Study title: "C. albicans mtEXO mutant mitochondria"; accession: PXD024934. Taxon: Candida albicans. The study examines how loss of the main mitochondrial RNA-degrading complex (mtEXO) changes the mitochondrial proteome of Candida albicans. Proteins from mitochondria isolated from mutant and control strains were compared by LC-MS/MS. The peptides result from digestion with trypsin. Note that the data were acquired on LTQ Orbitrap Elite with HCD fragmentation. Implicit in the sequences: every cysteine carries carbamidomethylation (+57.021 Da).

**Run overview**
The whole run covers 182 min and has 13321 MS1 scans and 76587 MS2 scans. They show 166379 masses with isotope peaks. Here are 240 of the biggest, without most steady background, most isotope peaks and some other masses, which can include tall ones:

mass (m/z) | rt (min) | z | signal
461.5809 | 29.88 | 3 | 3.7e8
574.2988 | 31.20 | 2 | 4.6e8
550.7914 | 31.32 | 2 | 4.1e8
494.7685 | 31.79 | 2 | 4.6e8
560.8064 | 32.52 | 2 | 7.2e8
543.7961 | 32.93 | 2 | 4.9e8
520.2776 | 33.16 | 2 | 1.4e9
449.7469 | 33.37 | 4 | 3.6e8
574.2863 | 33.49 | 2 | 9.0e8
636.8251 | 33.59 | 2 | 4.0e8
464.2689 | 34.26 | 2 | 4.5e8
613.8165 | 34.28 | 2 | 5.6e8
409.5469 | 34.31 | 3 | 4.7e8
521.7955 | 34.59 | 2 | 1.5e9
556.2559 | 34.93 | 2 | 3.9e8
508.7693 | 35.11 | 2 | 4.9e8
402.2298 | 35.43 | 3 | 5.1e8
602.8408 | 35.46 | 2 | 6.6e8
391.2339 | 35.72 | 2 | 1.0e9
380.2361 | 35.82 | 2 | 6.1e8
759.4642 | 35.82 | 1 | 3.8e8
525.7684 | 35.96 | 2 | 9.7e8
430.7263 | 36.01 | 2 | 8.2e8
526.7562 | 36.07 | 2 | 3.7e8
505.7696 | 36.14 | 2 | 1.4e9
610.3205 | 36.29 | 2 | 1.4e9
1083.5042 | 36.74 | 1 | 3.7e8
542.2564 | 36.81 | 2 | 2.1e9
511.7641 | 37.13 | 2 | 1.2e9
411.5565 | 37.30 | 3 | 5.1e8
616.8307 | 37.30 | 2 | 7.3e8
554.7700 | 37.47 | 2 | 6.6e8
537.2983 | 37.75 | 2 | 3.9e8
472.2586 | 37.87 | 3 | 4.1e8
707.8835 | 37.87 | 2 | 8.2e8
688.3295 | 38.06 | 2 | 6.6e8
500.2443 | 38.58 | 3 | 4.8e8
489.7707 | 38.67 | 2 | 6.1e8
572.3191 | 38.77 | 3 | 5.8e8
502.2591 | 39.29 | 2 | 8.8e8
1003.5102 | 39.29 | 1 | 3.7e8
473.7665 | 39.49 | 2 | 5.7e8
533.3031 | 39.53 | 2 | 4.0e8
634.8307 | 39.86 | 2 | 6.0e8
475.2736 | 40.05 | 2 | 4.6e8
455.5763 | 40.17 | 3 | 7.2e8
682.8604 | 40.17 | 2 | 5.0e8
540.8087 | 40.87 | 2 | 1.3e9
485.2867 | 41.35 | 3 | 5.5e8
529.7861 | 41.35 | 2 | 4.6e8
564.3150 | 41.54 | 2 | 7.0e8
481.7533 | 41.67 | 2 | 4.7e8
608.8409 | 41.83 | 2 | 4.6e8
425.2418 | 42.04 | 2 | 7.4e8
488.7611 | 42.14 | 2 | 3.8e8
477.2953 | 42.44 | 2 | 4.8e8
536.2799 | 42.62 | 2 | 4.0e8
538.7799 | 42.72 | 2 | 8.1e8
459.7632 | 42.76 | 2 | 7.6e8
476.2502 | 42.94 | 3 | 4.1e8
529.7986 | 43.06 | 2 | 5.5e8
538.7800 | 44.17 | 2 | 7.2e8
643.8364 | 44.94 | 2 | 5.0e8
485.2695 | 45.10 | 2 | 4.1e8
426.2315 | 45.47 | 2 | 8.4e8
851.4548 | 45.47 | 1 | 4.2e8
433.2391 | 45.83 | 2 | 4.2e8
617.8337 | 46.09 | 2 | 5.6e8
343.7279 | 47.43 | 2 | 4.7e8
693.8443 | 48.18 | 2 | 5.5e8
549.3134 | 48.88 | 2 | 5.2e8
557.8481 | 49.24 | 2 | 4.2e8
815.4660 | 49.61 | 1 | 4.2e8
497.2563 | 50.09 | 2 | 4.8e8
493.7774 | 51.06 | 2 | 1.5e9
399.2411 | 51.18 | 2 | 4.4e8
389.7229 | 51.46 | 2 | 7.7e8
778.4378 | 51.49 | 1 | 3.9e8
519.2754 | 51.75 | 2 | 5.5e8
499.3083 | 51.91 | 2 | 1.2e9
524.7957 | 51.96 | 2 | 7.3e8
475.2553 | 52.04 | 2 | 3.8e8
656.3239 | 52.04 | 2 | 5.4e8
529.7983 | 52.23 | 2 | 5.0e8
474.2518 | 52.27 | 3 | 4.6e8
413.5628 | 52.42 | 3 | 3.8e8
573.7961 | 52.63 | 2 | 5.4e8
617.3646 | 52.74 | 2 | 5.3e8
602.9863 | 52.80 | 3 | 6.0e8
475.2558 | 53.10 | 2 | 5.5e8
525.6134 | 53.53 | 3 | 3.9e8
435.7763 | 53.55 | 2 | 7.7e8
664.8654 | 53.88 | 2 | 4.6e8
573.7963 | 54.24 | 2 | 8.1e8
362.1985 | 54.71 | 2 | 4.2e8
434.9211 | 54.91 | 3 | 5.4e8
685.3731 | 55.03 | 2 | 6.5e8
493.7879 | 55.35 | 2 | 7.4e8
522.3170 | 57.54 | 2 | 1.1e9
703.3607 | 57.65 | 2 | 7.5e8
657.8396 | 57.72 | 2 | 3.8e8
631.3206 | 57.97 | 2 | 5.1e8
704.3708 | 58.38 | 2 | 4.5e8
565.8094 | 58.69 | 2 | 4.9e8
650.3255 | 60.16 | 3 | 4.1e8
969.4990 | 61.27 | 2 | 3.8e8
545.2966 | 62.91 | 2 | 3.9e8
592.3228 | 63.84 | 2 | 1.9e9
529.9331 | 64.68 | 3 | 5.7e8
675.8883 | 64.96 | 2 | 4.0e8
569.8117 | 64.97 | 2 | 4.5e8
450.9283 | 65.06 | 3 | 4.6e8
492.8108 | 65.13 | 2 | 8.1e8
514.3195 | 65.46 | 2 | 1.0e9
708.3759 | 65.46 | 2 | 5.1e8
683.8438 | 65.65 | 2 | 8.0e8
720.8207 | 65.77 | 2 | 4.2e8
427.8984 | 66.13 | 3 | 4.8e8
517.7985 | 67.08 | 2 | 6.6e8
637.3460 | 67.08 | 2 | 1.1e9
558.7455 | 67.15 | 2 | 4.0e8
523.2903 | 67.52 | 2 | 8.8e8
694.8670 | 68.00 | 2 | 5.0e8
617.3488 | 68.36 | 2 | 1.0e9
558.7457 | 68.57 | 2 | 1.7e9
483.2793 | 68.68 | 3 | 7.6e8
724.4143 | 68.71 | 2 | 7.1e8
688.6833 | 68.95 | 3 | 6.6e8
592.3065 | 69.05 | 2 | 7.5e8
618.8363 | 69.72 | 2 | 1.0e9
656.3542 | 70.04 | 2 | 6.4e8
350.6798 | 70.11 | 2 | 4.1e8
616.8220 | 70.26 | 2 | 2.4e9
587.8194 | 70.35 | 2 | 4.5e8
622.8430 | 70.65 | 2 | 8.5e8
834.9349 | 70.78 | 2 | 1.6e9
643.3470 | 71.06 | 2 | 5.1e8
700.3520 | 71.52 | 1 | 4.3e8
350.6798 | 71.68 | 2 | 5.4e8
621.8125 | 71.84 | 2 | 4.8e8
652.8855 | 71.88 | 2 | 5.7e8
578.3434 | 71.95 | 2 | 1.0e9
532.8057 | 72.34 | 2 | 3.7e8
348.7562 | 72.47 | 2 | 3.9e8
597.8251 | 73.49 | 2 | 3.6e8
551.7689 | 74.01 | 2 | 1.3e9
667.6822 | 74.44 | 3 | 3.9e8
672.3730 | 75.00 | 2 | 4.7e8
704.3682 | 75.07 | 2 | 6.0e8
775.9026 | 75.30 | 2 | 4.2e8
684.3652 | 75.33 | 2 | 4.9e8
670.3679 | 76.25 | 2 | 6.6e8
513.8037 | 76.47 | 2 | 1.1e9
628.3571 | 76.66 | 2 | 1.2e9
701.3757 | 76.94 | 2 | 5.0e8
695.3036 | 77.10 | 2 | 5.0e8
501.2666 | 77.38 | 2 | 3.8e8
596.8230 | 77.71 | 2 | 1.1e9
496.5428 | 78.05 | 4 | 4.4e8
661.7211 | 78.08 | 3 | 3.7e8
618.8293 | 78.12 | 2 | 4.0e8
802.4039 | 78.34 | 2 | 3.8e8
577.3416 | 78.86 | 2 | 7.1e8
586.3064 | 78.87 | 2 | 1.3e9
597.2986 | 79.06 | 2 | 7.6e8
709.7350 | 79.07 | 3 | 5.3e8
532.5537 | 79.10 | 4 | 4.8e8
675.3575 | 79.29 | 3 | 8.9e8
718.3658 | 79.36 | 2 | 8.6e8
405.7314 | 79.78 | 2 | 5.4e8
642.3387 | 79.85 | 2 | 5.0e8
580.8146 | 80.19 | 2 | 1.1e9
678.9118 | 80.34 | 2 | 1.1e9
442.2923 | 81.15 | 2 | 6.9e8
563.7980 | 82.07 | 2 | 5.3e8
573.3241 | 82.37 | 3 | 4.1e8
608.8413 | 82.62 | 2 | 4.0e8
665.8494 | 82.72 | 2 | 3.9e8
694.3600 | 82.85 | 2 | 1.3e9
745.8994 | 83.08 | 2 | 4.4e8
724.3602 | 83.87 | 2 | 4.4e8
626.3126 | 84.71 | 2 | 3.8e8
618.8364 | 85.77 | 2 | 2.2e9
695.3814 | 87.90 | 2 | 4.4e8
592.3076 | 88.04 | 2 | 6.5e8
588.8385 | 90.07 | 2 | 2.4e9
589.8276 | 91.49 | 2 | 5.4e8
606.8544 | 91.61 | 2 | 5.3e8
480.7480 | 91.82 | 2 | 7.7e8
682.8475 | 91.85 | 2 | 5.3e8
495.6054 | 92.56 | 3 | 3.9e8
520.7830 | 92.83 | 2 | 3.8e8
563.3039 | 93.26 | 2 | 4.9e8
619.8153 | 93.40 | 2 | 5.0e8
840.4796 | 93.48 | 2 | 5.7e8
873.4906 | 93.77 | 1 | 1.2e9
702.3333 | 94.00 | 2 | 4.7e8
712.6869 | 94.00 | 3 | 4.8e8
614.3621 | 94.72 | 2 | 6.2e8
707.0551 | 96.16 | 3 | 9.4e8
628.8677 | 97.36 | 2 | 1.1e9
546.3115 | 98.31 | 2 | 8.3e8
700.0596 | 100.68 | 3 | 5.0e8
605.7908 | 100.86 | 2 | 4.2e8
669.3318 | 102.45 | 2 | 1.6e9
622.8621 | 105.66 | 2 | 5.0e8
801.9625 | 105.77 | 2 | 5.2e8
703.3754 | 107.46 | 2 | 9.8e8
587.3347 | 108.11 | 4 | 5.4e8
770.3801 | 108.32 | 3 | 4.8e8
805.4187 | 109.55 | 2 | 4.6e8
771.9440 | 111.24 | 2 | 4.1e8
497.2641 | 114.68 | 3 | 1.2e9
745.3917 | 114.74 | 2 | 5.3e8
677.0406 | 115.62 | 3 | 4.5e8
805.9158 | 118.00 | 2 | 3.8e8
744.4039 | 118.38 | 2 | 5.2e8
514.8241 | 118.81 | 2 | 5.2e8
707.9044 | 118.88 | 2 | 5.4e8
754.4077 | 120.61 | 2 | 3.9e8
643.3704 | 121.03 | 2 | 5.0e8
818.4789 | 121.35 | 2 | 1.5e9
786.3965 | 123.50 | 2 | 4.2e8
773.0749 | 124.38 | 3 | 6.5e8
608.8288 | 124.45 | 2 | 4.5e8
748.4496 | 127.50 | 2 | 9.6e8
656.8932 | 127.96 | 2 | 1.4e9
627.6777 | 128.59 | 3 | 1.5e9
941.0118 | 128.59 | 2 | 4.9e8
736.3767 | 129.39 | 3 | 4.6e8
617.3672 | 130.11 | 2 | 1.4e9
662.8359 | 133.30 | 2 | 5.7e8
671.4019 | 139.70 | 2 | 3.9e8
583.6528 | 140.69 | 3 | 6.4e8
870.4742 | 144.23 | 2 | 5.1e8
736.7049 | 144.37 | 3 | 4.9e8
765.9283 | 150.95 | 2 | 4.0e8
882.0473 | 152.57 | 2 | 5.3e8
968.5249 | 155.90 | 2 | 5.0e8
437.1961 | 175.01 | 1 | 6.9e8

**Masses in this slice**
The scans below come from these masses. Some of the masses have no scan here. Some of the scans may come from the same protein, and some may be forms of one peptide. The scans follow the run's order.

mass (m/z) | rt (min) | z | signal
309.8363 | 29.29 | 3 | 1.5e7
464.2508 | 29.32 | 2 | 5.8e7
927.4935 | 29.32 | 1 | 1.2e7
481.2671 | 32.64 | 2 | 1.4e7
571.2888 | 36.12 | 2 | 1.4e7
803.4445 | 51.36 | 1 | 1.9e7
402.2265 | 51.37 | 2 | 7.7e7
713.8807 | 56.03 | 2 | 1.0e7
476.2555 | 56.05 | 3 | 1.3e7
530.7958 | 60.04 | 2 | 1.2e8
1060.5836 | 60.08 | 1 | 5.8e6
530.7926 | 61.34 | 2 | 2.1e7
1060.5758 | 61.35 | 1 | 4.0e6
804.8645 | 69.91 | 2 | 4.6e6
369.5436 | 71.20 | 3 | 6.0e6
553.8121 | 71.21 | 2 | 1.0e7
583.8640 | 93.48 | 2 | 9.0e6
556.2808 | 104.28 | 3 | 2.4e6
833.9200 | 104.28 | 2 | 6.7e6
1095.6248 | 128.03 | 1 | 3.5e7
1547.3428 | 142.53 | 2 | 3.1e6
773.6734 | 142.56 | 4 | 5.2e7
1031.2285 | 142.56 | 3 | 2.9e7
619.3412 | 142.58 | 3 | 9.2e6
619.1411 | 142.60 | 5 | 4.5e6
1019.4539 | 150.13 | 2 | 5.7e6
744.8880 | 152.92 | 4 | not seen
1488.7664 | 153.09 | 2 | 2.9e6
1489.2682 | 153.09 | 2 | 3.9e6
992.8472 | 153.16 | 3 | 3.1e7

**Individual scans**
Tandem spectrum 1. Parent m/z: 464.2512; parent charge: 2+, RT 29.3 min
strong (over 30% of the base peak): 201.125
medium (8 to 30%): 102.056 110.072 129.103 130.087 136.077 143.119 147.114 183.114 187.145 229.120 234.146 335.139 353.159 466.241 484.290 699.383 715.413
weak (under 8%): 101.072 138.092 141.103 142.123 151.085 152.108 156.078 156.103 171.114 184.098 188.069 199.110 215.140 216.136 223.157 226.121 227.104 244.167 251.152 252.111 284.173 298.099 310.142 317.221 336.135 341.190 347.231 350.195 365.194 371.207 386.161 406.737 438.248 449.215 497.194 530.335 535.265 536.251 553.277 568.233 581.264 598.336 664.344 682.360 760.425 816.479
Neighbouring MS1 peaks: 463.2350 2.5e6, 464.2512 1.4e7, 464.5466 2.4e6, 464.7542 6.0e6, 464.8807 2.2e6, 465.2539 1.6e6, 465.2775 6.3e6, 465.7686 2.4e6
Top hit: DLTNHLSK
Probability: 99%
Runners-up: n/a
Assignments: 201.125 (a(2)); 129.103 (y(1)-H2O); 699.383 (y(6)); 110.072 (immonium H); 353.159 (internal TNH); 147.114 (y(1)); 234.146 (y(2)); 130.087 (y(1)-NH3); 229.120 (b(2)); 187.145 (internal LT-CO); 484.290 (y(4)); 466.241 (internal LTNH); 252.111 (internal NH); 251.152 (internal HL); 598.336 (y(5)); 347.231 (y(3)); 682.360 (y(6)-NH3); 350.195 (y(6)^2); 215.140 (internal LT); 365.194 (internal NHL); 223.157 (internal HL-CO); 216.136 (y(2)-H2O); 341.190 (y(6)-H2O^2); 406.737 (y(7)^2)

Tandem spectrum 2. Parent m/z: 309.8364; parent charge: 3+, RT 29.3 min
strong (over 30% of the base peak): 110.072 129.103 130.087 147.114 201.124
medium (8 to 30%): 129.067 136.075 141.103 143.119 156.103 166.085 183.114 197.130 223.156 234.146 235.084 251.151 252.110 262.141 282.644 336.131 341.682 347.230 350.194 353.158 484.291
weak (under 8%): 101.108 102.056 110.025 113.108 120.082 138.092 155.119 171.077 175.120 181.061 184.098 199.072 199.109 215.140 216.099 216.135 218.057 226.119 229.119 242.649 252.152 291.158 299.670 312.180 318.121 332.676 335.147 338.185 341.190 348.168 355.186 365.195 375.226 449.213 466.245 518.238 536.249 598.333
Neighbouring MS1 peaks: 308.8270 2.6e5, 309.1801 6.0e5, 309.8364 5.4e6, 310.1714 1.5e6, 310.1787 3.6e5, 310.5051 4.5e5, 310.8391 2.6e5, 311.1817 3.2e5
The same neutral mass as scan 1, at another charge and at about the same time. Recurring here: that scan's b(2), y(1), y(2), y(3), y(4), y(5) and y(6)^2.
Top hit: DLTNHLSK
Probability: 99%
Runners-up: n/a
Assignments: 201.124 (a(2)); 129.103 (y(1)-H2O); 110.072 (immonium H); 147.114 (y(1)); 130.087 (y(1)-NH3); 234.146 (y(2)); 251.151 (internal HL); 353.158 (internal TNH); 252.110 (internal NH); 197.130 (internal LT-H2O); 347.230 (y(3)); 223.156 (internal HL-CO); 350.194 (y(6)^2); 484.291 (y(4)); 341.682 (y(6)-NH3^2); 299.670 (y(5)^2); 242.649 (y(4)^2); 335.147 (internal TNH-H2O); 365.195 (internal NHL); 598.333 (y(5)); 216.135 (y(2)-H2O); 291.158 (y(5)-NH3^2); 215.140 (internal LT); 216.099 (internal TN); 229.119 (b(2)); 341.190 (y(6)-H2O^2); 101.108 (immonium K); 338.185 (internal HLS); 466.245 (internal LTNH)

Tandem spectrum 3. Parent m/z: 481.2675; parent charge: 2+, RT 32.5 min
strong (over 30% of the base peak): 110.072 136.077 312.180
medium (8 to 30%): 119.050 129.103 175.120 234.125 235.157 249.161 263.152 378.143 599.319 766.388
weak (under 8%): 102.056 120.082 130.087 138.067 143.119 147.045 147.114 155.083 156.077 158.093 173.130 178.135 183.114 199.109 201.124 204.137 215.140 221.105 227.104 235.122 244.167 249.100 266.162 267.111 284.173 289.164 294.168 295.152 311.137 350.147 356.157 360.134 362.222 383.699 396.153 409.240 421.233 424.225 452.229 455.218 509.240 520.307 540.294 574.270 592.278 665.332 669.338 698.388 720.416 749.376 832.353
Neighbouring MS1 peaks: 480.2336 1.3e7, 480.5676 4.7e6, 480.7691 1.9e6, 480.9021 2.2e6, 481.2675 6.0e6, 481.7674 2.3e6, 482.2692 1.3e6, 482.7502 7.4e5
Top hit: SGPSIVHHK
Probability: 90%
Runners-up: n/a
Assignments: 110.072 (immonium H); 129.103 (y(1)-H2O); 147.114 (y(1)); 130.087 (y(1)-NH3); 409.240 (y(7)^2); 720.416 (y(6)); 284.173 (y(2)); 520.307 (y(4)); 311.137 (b(4)-H2O); 266.162 (y(2)-H2O); 424.225 (b(5)-H2O); 421.233 (y(3))

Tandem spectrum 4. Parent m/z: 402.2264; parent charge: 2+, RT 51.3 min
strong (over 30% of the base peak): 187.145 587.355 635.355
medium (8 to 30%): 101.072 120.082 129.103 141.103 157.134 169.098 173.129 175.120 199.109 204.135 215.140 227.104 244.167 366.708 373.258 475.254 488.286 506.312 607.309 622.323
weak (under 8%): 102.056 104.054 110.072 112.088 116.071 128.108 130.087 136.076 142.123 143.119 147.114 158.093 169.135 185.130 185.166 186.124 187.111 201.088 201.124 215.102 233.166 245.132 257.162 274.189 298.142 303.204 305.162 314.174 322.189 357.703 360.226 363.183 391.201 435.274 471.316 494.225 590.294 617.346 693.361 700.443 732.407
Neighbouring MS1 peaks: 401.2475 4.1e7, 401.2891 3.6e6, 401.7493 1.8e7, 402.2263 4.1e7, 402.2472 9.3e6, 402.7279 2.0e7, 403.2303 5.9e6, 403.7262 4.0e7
Top hit: APEALFR
Probability: 99%
Runners-up: n/a
Assignments: 635.355 (y(5)); 175.120 (y(1)); 506.312 (y(4)); 366.708 (y(6)^2); 120.082 (immonium F); 141.103 (a(2)); 169.098 (b(2)); 314.174 (internal EAL); 732.407 (y(6)); 435.274 (y(3)); 158.093 (y(1)-NH3); 322.189 (y(2)); 617.346 (y(5)-H2O); 298.142 (b(3)); 305.162 (y(2)-NH3); 102.056 (immonium E); 112.088 (immonium R-NH3); 357.703 (y(6)-H2O^2)

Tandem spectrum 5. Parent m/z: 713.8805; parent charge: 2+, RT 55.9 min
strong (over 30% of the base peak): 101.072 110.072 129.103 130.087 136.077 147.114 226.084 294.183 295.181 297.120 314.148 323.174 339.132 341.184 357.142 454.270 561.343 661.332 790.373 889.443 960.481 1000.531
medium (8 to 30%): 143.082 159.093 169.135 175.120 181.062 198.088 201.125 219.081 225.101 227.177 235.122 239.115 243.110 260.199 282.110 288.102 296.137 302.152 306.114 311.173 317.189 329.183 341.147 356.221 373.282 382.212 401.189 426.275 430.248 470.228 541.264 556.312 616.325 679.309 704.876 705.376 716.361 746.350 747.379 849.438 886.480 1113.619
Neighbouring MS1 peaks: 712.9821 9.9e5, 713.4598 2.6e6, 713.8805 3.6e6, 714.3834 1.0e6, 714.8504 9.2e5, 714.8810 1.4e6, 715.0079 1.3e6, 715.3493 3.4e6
Top hit: QNAINSTHPFGIK
Probability: 99%
Runners-up: n/a
Assignments: 110.072 (immonium H); 147.114 (y(1)); 129.103 (y(1)-H2O); 561.343 (y(5)); 130.087 (y(1)-NH3); 101.072 (a(1)); 314.148 (b(3)); 1000.531 (y(9)); 226.084 (b(2)-NH3); 297.120 (b(3)-NH3); 243.110 (b(2)); 260.199 (y(2)); 225.101 (b(2)-H2O); 302.152 (internal PFG); 705.376 (prec-NH3^2); 886.480 (y(8)); 296.137 (b(3)-H2O); 704.876 (prec-H2O^2); 1113.619 (y(10))

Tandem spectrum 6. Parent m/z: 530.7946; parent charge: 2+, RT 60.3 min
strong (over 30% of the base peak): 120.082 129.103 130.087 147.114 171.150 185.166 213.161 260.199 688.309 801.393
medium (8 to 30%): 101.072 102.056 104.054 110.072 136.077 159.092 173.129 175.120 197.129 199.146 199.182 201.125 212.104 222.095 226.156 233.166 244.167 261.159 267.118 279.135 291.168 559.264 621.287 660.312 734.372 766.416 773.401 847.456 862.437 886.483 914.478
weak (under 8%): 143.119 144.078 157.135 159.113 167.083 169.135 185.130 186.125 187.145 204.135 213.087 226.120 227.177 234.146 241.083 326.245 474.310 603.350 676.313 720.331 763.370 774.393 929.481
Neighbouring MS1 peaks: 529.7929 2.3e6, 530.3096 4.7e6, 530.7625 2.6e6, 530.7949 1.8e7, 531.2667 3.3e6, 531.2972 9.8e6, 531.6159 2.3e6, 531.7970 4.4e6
Top hit: VVVEQMDLK
Probability: 90%
Runners-up: n/a
Assignments: 147.114 (y(1)); 801.393 (b(7)); 129.103 (y(1)-H2O); 130.087 (y(1)-NH3); 171.150 (a(2)); 260.199 (y(2)); 914.478 (b(8)); 102.056 (immonium E); 104.054 (immonium M); 199.146 (b(2)); 862.437 (y(7)); 101.072 (immonium Q); 763.370 (y(6))
Looks chimeric with: VLLLGSGESGK [z=2] - 204.135 (y(2)); 213.161 (b(2)); 291.168 (y(3)); 326.245 (b(3)); 621.287 (y(7)); 734.372 (y(8)); 847.456 (y(9))

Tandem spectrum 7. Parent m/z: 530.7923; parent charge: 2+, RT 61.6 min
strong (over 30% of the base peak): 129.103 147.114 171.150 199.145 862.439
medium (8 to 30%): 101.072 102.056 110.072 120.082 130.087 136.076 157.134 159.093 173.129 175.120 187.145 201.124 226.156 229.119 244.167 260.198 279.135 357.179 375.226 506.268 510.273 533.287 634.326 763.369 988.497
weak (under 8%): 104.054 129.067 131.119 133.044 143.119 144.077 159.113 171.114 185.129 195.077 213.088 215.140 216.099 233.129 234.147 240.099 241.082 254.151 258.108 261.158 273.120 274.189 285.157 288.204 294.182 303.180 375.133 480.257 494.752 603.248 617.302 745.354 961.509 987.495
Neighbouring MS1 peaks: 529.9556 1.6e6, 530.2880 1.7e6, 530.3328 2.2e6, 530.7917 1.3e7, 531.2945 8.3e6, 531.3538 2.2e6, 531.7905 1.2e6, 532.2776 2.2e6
The same precursor as scan 6. The peaks in common include scan 6's b(2), y(1), y(2), y(6) and y(7).
Top hit: VVVEQMDLK
Probability: 99%
Runners-up: n/a
Assignments: 171.150 (a(2)); 199.145 (b(2)); 862.439 (y(7)); 129.103 (y(1)-H2O); 147.114 (y(1)); 260.198 (y(2)); 763.369 (y(6)); 201.124 (internal VE-CO); 101.072 (immonium Q); 130.087 (y(1)-NH3); 357.179 (internal VEQ); 102.056 (immonium E); 634.326 (y(5)); 229.119 (internal VE); 506.268 (y(4)); 375.226 (y(3)); 375.133 (internal QMD); 617.302 (y(5)-NH3); 961.509 (y(8)); 240.099 (internal EQ-H2O); 104.054 (immonium M); 258.108 (internal EQ); 745.354 (y(6)-H2O)

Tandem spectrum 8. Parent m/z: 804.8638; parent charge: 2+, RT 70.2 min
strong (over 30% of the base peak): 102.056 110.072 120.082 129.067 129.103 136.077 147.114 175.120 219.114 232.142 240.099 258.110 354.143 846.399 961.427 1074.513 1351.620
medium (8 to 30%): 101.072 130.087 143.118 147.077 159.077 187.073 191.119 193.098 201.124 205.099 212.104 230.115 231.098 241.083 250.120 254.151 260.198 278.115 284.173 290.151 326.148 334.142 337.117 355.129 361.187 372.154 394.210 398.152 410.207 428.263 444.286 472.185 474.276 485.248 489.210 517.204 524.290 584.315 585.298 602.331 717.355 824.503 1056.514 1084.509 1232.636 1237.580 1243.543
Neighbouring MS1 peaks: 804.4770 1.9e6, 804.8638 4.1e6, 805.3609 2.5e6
Top hit: EQNYLDEDQLEGR
Probability: 99%
Runners-up: n/a
Assignments: 961.427 (y(8)); 354.143 (b(3)-H2O); 1074.513 (y(9)); 136.077 (immonium Y); 240.099 (b(2)-H2O); 846.399 (y(7)); 232.142 (y(2)); 175.120 (y(1)); 1351.620 (y(11)); 258.110 (b(2)); 102.056 (a(1)); 602.331 (y(5)); 250.120 (internal NY-CO); 717.355 (y(6)); 1237.580 (y(10)); 159.077 (internal EG-CO); 372.154 (b(3)); 361.187 (y(3)); 241.083 (b(2)-NH3); 517.204 (b(4)-H2O); 187.073 (internal EG); 278.115 (internal NY); 584.315 (y(5)-H2O); 101.072 (immonium Q); 230.115 (a(2)); 355.129 (b(3)-NH3); 585.298 (y(5)-NH3)

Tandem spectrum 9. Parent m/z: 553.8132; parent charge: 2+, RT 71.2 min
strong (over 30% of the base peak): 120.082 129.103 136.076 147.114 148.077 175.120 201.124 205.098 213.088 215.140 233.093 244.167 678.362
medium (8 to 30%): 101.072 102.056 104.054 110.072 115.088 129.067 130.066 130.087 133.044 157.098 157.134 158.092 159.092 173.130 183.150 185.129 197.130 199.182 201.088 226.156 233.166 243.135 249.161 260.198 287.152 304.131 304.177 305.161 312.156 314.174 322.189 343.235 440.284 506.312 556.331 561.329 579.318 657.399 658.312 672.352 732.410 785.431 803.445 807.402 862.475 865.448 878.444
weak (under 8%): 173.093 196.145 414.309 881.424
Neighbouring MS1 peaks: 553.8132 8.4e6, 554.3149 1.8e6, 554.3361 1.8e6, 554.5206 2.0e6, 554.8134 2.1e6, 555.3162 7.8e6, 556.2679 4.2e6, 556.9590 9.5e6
Against scan 4, this peptide measures about 303.17 Da heavier. Shared peaks include that scan's y(1), y(2), y(4) and y(6).
Top hit: FRAPEALFR
Probability: 99%
Runners-up: n/a
Assignments: 120.082 (immonium F); 175.120 (y(1)); 506.312 (y(4)); 287.152 (b(2)-NH3); 102.056 (immonium E); 803.445 (y(7)); 732.410 (y(6)); 305.161 (y(2)-NH3); 158.092 (y(1)-NH3); 785.431 (b(7)); 304.177 (b(2)); 322.189 (y(2)); 672.352 (b(6)); 314.174 (internal EAL)

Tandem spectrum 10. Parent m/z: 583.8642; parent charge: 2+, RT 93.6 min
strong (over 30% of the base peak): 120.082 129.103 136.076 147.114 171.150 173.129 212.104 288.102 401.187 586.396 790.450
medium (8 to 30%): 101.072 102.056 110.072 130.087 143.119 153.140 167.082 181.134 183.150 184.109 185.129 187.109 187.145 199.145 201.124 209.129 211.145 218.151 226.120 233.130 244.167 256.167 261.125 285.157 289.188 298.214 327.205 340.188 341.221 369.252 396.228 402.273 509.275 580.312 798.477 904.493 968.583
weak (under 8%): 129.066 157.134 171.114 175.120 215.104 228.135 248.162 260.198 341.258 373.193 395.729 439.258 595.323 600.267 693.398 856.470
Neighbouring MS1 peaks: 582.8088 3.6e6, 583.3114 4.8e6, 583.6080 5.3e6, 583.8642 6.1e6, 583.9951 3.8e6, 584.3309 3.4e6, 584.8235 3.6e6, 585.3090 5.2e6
Top hit: VVGINVPLEVK
Probability: 90%
Runners-up: n/a
Assignments: 171.150 (a(2)); 129.103 (y(1)-H2O); 147.114 (y(1)); 256.167 (b(3)); 130.087 (y(1)-NH3); 199.145 (b(2)); 968.583 (y(9)); 369.252 (b(4)); 102.056 (immonium E); 798.477 (y(7)); 181.134 (b(2)-H2O); 341.258 (a(4))
Looks chimeric with: YPNPLANFTK [z=2] - 248.162 (y(2)); 261.125 (b(2)); 509.275 (y(4)); 580.312 (y(5)); 693.398 (y(6)); 790.450 (y(7)); 904.493 (y(8))

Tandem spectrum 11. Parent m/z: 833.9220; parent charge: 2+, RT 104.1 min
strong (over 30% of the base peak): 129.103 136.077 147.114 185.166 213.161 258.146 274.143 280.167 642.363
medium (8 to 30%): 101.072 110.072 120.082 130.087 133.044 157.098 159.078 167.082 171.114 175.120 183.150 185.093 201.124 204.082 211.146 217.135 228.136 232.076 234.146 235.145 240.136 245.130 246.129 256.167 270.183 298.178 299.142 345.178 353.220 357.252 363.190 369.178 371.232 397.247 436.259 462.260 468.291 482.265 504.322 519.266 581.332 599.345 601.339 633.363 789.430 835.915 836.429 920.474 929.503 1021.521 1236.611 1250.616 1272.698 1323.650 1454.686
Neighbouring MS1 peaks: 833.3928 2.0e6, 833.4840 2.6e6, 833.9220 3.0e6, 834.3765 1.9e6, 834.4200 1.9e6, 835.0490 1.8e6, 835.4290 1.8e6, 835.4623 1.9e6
Top hit: IVMSGGTTMFPGIAER
Probability: 99%
Runners-up: n/a
Assignments: 213.161 (b(2)); 642.363 (y(6)); 185.166 (a(2)); 120.082 (immonium F); 175.120 (y(1)); 1323.650 (y(13)); 789.430 (y(7)); 1236.611 (y(12)); 1021.521 (y(9)); 920.474 (y(8)); 1454.686 (y(14))

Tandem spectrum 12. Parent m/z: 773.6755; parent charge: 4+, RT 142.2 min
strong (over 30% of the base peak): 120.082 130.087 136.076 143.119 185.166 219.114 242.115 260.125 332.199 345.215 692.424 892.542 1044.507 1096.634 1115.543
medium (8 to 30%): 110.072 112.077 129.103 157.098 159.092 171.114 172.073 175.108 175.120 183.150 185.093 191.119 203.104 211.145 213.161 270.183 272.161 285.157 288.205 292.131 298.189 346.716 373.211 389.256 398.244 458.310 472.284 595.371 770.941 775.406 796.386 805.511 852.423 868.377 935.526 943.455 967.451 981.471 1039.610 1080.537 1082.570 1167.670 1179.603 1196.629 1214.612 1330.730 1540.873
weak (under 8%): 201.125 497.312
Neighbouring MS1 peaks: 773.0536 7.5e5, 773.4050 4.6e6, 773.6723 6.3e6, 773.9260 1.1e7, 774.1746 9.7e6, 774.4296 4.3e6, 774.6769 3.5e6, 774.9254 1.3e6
Top hit: TTGIVLDSGDGVTHVVPIYAGFSLPHGILR
Probability: 99%
Runners-up: n/a
Assignments: 692.424 (y(6)); 120.082 (immonium F); 242.115 (b(3)-H2O); 136.076 (immonium Y); 1096.634 (y(10)); 260.125 (b(3)); 345.215 (a(4)); 185.166 (internal IV-CO); 143.119 (internal GI-CO); 892.542 (y(8)); 185.093 (b(2)-H2O); 175.108 (a(2)); 203.104 (b(2)); 1167.670 (y(11)); 373.211 (b(4)); 183.150 (internal PI-CO); 171.114 (internal GI); 1540.873 (y(14)); 213.161 (internal IV); 346.716 (y(6)^2); 110.072 (immonium H); 458.310 (y(4)); 1330.730 (y(12)); 270.183 (internal GIV); 211.145 (internal PI); 157.098 (internal GV); 175.120 (y(1)); 805.511 (y(7)); 272.161 (internal TGI); 1039.610 (y(9)); 129.103 (internal GV-CO); 595.371 (y(5)); 298.189 (y(5)^2); 770.941 (y(14)^2); 292.131 (internal YAG); 472.284 (b(5)); 288.205 (y(2)); 201.125 (internal VT)
Looks chimeric with: AFLVATFYEDTLR [z=2] - 219.114 (b(2)); 332.199 (b(3)); 389.256 (y(3)); 796.386 (y(6)); 943.455 (y(7)); 1044.507 (y(8)); 1115.543 (y(9)); 1214.612 (y(10))

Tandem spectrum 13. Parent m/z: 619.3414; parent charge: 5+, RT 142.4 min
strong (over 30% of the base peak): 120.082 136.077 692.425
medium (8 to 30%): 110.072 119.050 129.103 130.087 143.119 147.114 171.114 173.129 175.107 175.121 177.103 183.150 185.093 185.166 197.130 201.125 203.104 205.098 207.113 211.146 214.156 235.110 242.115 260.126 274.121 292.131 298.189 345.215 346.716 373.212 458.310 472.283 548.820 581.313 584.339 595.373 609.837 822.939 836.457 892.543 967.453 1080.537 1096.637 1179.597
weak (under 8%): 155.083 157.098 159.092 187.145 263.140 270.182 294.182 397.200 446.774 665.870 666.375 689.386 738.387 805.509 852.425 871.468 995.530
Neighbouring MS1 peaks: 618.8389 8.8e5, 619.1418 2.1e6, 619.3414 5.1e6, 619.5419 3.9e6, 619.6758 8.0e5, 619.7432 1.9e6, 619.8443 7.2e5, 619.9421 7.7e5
Top hit: TTGIVLDSGDGVTHVVPIYAGFSLPHGILR via the M+1 peak
Probability: 90%
Runners-up: n/a
Assignments: 136.077 (immonium Y); 692.425 (y(6)); 120.082 (immonium F); 110.072 (immonium H); 183.150 (internal PI-CO); 548.820 (y(10)^2); 892.543 (y(8)); 346.716 (y(6)^2); 242.115 (b(3)-H2O); 260.126 (b(3)); 345.215 (a(4)); 292.131 (internal YAG); 458.310 (y(4)); 177.103 (internal GF-CO); 373.212 (b(4)); 211.146 (internal PI); 143.119 (internal GI-CO); 584.339 (y(11)^2); 203.104 (b(2)); 207.113 (internal YA-CO); 175.121 (y(1)); 173.129 (internal VT-CO); 197.130 (internal VP); 185.093 (b(2)-H2O); 129.103 (internal GV-CO); 235.110 (internal YA); 298.189 (y(5)^2); 595.373 (y(5)); 201.125 (internal VT); 205.098 (internal GF); 1096.637 (y(10)); 472.283 (b(5)); 171.114 (internal GI); 175.107 (a(2)); 666.375 (y(12)^2+i); 805.509 (y(7)); 157.098 (internal GV); 446.774 (y(8)^2); 270.182 (internal GIV); 665.870 (y(12)^2)

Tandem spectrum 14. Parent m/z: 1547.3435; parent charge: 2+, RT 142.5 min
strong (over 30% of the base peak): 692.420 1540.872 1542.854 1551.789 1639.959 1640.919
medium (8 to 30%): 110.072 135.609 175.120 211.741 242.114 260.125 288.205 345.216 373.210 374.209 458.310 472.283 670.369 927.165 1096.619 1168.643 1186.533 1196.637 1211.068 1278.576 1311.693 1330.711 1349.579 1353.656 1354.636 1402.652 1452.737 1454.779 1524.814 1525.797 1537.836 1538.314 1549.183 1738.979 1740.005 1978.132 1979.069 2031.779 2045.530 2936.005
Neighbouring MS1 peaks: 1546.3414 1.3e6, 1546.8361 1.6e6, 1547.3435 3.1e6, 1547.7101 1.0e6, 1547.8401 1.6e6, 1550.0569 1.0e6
Top hit: TTGIVLDSGDGVTHVVPIYAGFSLPHGILR via the M+2 peak
Probability: 90%
Runners-up: n/a
Assignments: 1540.872 (y(14)); 1639.959 (y(15)); 1551.789 (b(16)); 692.420 (y(6)); 373.210 (b(4)); 175.120 (y(1)); 1452.737 (b(15)); 1353.656 (b(14)); 1537.836 (prec-NH3^2); 1096.619 (y(10)); 1196.637 (y(23)^2); 110.072 (immonium H); 458.310 (y(4)); 1738.979 (y(16)); 260.125 (b(3)); 1330.711 (y(12)); 345.216 (a(4)); 242.114 (b(3)-H2O); 472.283 (b(5)); 288.205 (y(2)); 374.209 (internal PIY)

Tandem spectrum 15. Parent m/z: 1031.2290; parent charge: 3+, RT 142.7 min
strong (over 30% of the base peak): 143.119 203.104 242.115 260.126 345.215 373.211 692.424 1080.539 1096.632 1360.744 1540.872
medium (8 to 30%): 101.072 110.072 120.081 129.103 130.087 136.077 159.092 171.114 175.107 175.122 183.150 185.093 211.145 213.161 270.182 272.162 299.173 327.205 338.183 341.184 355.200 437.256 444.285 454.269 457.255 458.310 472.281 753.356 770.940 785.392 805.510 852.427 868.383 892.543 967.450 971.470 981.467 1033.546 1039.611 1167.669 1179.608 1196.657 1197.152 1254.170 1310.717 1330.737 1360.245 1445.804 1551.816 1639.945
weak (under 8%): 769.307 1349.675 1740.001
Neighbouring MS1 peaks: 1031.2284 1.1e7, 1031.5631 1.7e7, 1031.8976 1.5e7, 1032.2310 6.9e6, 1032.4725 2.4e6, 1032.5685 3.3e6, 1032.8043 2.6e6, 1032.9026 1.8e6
The same neutral mass as scan 12, at another charge. The peaks in common include that scan's y(7), y(8), y(9), y(10), y(11), y(12), y(14) and y(14)^2.
Top hit: TTGIVLDSGDGVTHVVPIYAGFSLPHGILR
Probability: 99%
Runners-up: n/a
Assignments: 1540.872 (y(14)); 242.115 (b(3)-H2O); 692.424 (y(6)); 260.126 (b(3)); 345.215 (a(4)); 373.211 (b(4)); 143.119 (internal GI-CO); 1360.744 (y(26)^2+i); 1096.632 (y(10)); 203.104 (b(2)); 1639.945 (y(15)); 185.093 (b(2)-H2O); 1167.669 (y(11)); 1330.737 (y(12)); 892.543 (y(8)); 472.281 (b(5)); 1310.717 (y(25)^2); 171.114 (internal GI); 1197.152 (y(23)^2+i); 1360.245 (y(26)^2); 454.269 (b(5)-H2O); 272.162 (internal TGI); 183.150 (internal PI-CO); 110.072 (immonium H); 175.107 (a(2)); 1254.170 (y(24)^2); 1551.816 (b(16)); 211.145 (internal PI); 444.285 (a(5)); 338.183 (internal VTH); 1039.611 (y(9)); 136.077 (immonium Y); 1196.657 (y(23)^2); 355.200 (b(4)-H2O); 270.182 (internal GIV); 770.940 (y(14)^2); 120.081 (immonium F); 175.122 (y(1)); 805.510 (y(7)); 458.310 (y(4)); 437.256 (internal VTHV); 213.161 (internal IV)

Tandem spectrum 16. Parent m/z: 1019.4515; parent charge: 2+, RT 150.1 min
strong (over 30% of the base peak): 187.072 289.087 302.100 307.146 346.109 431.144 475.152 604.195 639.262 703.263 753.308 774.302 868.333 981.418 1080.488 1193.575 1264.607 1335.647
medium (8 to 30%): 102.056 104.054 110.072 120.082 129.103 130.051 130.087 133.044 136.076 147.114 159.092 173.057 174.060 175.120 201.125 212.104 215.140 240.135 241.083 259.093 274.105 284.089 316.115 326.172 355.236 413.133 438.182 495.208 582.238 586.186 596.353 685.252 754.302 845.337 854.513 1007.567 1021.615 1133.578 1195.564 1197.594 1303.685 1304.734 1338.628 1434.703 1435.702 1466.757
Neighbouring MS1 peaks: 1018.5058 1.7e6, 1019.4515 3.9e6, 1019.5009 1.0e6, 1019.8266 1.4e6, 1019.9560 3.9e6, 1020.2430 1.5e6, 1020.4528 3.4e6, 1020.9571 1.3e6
Top hit: [+42.0106]-MDGEEVAALVIDNGSGMCK
Probability: 99%
Runners-up: n/a
Assignments: 604.195 (b(5)); 475.152 (b(4)); 703.263 (b(6)); 302.100 (internal DGE); 774.302 (b(7)); 346.109 (b(3)); 981.418 (y(9)); 431.144 (internal DGEE); 1080.488 (y(10)); 868.333 (y(8)); 307.146 (y(2)); 289.087 (b(2)); 753.308 (y(7)); 1264.607 (y(12)); 1335.647 (y(13)); 1193.575 (y(11)); 187.072 (internal GE); 639.262 (y(6)); 845.337 (b(8)); 174.060 (b(1)); 259.093 (internal EE); 495.208 (y(4)); 316.115 (internal GEE); 129.103 (y(1)-H2O); 147.114 (y(1)); 173.057 (internal DG); 582.238 (y(5)); 102.056 (immonium E); 1435.702 (y(14)+i); 284.089 (internal DGE-H2O); 586.186 (b(5)-H2O); 241.083 (internal EE-H2O); 685.252 (b(6)-H2O); 104.054 (immonium M); 355.236 (internal VAAL); 438.182 (y(3)); 1434.703 (y(14)); 133.044 (immonium C(cam)); 130.087 (y(1)-NH3)

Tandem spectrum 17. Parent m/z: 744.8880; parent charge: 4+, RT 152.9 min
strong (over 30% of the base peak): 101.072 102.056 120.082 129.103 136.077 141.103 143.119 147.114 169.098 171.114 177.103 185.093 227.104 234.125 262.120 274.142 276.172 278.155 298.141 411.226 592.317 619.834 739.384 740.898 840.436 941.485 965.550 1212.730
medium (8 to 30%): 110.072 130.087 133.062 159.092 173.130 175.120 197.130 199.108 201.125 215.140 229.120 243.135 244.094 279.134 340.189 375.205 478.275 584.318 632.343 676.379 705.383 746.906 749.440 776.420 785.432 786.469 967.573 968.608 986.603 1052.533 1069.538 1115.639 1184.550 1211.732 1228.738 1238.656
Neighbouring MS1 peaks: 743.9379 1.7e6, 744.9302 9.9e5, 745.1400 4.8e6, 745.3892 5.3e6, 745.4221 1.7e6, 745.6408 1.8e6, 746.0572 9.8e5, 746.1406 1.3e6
Top hit: APEALFRPADLGLEAAGIDQTTFNSIMK
Probability: 98%
Runners-up: n/a
Assignments: 120.082 (immonium F); 298.141 (b(3)); 740.898 (b(14)^2); 840.436 (y(7)); 129.103 (y(1)-H2O); 147.114 (y(1)); 169.098 (b(2)); 619.834 (b(12)^2); 941.485 (y(8)); 411.226 (internal PEAL); 102.056 (immonium E); 739.384 (y(6)); 141.103 (a(2)); 592.317 (y(5)); 278.155 (y(2)); 101.072 (immonium Q); 776.420 (b(15)^2); 130.087 (y(1)-NH3); 1184.550 (y(10)); 1238.656 (b(12)); 676.379 (b(13)^2); 1069.538 (y(9)); 1052.533 (y(9)-NH3); 785.432 (b(7)); 478.275 (y(4))

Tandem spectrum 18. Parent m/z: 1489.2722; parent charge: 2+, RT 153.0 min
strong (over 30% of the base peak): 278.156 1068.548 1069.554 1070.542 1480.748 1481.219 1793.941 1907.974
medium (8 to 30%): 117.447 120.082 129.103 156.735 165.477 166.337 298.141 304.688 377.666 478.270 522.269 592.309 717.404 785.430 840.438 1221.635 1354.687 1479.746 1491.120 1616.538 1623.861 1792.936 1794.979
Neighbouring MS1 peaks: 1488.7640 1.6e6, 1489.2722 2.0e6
Top hit: APEALFRPADLGLEAAGIDQTTFNSIMK via the M+1 peak
Probability: 90%
Runners-up: n/a
Assignments: 1069.554 (y(9)); 1068.548 (b(10)); 1907.974 (b(19)); 1793.941 (b(18)+i); 278.156 (y(2)); 1792.936 (b(18)); 785.430 (b(7)); 129.103 (y(1)-H2O); 1479.746 (prec-H2O^2); 120.082 (immonium F); 478.270 (y(4)); 840.438 (y(7)); 1354.687 (y(12)); 298.141 (b(3)); 1221.635 (b(12)-NH3); 592.309 (y(5))

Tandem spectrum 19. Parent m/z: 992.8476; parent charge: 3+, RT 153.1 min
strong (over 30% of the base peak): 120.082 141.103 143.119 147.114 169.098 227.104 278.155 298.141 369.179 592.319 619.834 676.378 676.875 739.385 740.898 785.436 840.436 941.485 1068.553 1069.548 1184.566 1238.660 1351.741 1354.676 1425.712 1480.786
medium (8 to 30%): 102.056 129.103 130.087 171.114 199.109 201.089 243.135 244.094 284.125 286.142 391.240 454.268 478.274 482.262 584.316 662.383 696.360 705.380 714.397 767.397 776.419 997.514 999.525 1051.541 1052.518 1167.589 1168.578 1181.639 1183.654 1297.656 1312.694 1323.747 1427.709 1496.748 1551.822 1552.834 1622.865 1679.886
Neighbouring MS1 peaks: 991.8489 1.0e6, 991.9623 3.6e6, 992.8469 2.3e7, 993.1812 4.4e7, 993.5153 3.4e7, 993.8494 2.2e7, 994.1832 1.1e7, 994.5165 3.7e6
Same neutral mass as scan 17, at another charge and at about the same time. Recurring here: scan 17's y(2), y(4), y(5), y(6), y(7), y(8), y(9) and y(10).
Top hit: APEALFRPADLGLEAAGIDQTTFNSIMK
Probability: 99%
Runners-up: n/a
Assignments: 1184.566 (y(10)); 740.898 (b(14)^2); 1354.676 (y(12)); 298.141 (b(3)); 1238.660 (b(12)); 1069.548 (y(9)); 619.834 (b(12)^2); 840.436 (y(7)); 941.485 (y(8)); 785.436 (b(7)); 227.104 (internal PE); 1068.553 (b(10)); 592.319 (y(5)); 278.155 (y(2)); 141.103 (a(2)); 1480.786 (b(14)); 169.098 (b(2)); 1351.741 (b(13)); 143.119 (internal LG-CO); 147.114 (y(1)); 369.179 (b(4)); 676.875 (b(13)^2+i); 739.385 (y(6)); 1425.712 (y(13)); 676.378 (b(13)^2); 120.082 (immonium F); 776.419 (b(15)^2); 171.114 (internal LG); 201.089 (internal EA); 478.274 (y(4)); 102.056 (immonium E); 1496.748 (y(14)); 482.262 (b(5)); 129.103 (y(1)-H2O); 1297.656 (y(11)); 1181.639 (b(11)); 1552.834 (b(15)+i); 1679.886 (b(17)); 1052.518 (y(9)-NH3); 286.142 (internal DLG); 130.087 (y(1)-NH3); 1622.865 (b(16)); 1551.822 (b(15)); 199.109 (internal PE-CO); 284.125 (internal PAD); 243.135 (internal LE); 1323.747 (a(13)); 391.240 (y(3)); 244.094 (internal DQ); 714.397 (internal PEALFR); 454.268 (a(5))

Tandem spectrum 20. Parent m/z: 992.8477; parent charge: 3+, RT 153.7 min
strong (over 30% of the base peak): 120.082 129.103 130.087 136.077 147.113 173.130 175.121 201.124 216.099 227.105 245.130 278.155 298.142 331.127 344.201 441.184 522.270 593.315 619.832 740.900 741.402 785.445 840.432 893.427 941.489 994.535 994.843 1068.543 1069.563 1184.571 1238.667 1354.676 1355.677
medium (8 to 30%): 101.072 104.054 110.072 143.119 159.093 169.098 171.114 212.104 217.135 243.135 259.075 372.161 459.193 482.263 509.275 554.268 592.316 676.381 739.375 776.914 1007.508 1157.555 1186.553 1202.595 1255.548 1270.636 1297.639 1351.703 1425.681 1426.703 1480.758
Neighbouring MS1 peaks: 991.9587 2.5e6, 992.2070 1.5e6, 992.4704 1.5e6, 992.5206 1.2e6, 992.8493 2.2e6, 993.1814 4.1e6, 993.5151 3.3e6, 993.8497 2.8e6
Same precursor as scan 19. The peaks in common include that scan's y(5), y(6), y(7), y(8), y(10), y(11), y(12) and y(13).
Top hit: APEALFRPADLGLEAAGIDQTTFNSIMK
Probability: 99%
Runners-up: n/a
Assignments: 120.082 (immonium F); 1355.677 (y(12)+i); 1184.571 (y(10)); 741.402 (b(14)^2+i); 298.142 (b(3)); 1354.676 (y(12)); 147.113 (y(1)); 740.900 (b(14)^2); 130.087 (y(1)-NH3); 941.489 (y(8)); 1238.667 (b(12)); 129.103 (y(1)-H2O); 278.155 (y(2)); 785.445 (b(7)); 1068.543 (b(10)); 619.832 (b(12)^2); 840.432 (y(7)); 169.098 (b(2)); 1480.758 (b(14)); 592.316 (y(5)); 104.054 (immonium M); 1425.681 (y(13)); 739.375 (y(6)); 482.263 (b(5)); 101.072 (immonium Q); 676.381 (b(13)^2); 1297.639 (y(11))

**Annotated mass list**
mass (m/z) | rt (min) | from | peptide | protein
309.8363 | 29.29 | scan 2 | DLTNHLSK | ACT1
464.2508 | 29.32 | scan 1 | DLTNHLSK | ACT1
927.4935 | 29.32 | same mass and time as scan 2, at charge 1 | DLTNHLSK | ACT1
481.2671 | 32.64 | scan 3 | SGPSIVHHK | ACT1
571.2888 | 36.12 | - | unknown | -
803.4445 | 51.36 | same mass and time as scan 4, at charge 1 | APEALFR | ACT1
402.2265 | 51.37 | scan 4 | APEALFR | ACT1
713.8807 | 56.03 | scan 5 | QNAINSTHPFGIK | Uncharacterized protein (A0A1D8PUA3)
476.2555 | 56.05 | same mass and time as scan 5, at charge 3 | QNAINSTHPFGIK | Uncharacterized protein (A0A1D8PUA3)
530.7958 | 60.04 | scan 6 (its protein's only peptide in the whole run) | VVVEQMDLK | Uncharacterized protein (A0A1D8PCP9) (rests on one peptide)
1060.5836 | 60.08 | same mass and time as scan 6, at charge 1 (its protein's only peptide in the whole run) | VVVEQMDLK | Uncharacterized protein (A0A1D8PCP9) (rests on one peptide)
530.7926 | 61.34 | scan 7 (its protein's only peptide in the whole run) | VVVEQMDLK | Uncharacterized protein (A0A1D8PCP9) (rests on one peptide)
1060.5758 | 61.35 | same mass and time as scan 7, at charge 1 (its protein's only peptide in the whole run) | VVVEQMDLK | Uncharacterized protein (A0A1D8PCP9) (rests on one peptide)
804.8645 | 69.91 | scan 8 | EQNYLDEDQLEGR | Uncharacterized protein (A0A1D8PUA3)
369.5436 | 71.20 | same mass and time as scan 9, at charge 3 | FRAPEALFR | ACT1
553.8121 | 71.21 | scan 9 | FRAPEALFR | ACT1
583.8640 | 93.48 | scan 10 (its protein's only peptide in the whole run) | VVGINVPLEVK | Bifunctional 4-hydroxy-4-methyl-2-oxoglutarate aldolase/oxaloacetate decarboxylase (Q5AP69) (rests on one peptide)
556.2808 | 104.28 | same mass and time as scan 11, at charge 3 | IVMSGGTTMFPGIAER | ACT1
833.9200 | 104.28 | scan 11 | IVMSGGTTMFPGIAER | ACT1
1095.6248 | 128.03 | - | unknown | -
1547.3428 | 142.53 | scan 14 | TTGIVLDSGDGVTHVVPIYAGFSLPHGILR via the M+2 peak | ACT1
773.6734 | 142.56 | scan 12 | TTGIVLDSGDGVTHVVPIYAGFSLPHGILR | ACT1
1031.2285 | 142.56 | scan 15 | TTGIVLDSGDGVTHVVPIYAGFSLPHGILR | ACT1
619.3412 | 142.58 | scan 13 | TTGIVLDSGDGVTHVVPIYAGFSLPHGILR via the M+1 peak | ACT1
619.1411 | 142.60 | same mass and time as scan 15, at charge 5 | TTGIVLDSGDGVTHVVPIYAGFSLPHGILR | ACT1
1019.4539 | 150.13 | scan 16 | [+42.0106]-MDGEEVAALVIDNGSGMCK | a variant or close relative of ACT1
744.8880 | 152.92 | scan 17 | APEALFRPADLGLEAAGIDQTTFNSIMK | ACT1
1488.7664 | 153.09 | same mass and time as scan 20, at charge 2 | APEALFRPADLGLEAAGIDQTTFNSIMK | ACT1
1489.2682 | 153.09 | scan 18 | APEALFRPADLGLEAAGIDQTTFNSIMK via the M+1 peak | ACT1
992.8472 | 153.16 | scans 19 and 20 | APEALFRPADLGLEAAGIDQTTFNSIMK | ACT1

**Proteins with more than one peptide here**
- Scans 1, 2, 3, 4, 9, 11, 12, 13, 14, 15, 16, 17, 18, 19 and 20: 8 peptides of Actin (ACT1, P14235) or of its close relatives.
- Scans 5 and 8: 2 peptides of Uncharacterized protein (CAALFM_CR10800CA, A0A1D8PUA3). These scans cover residues 188-200 and 302-314 of its 923 residues.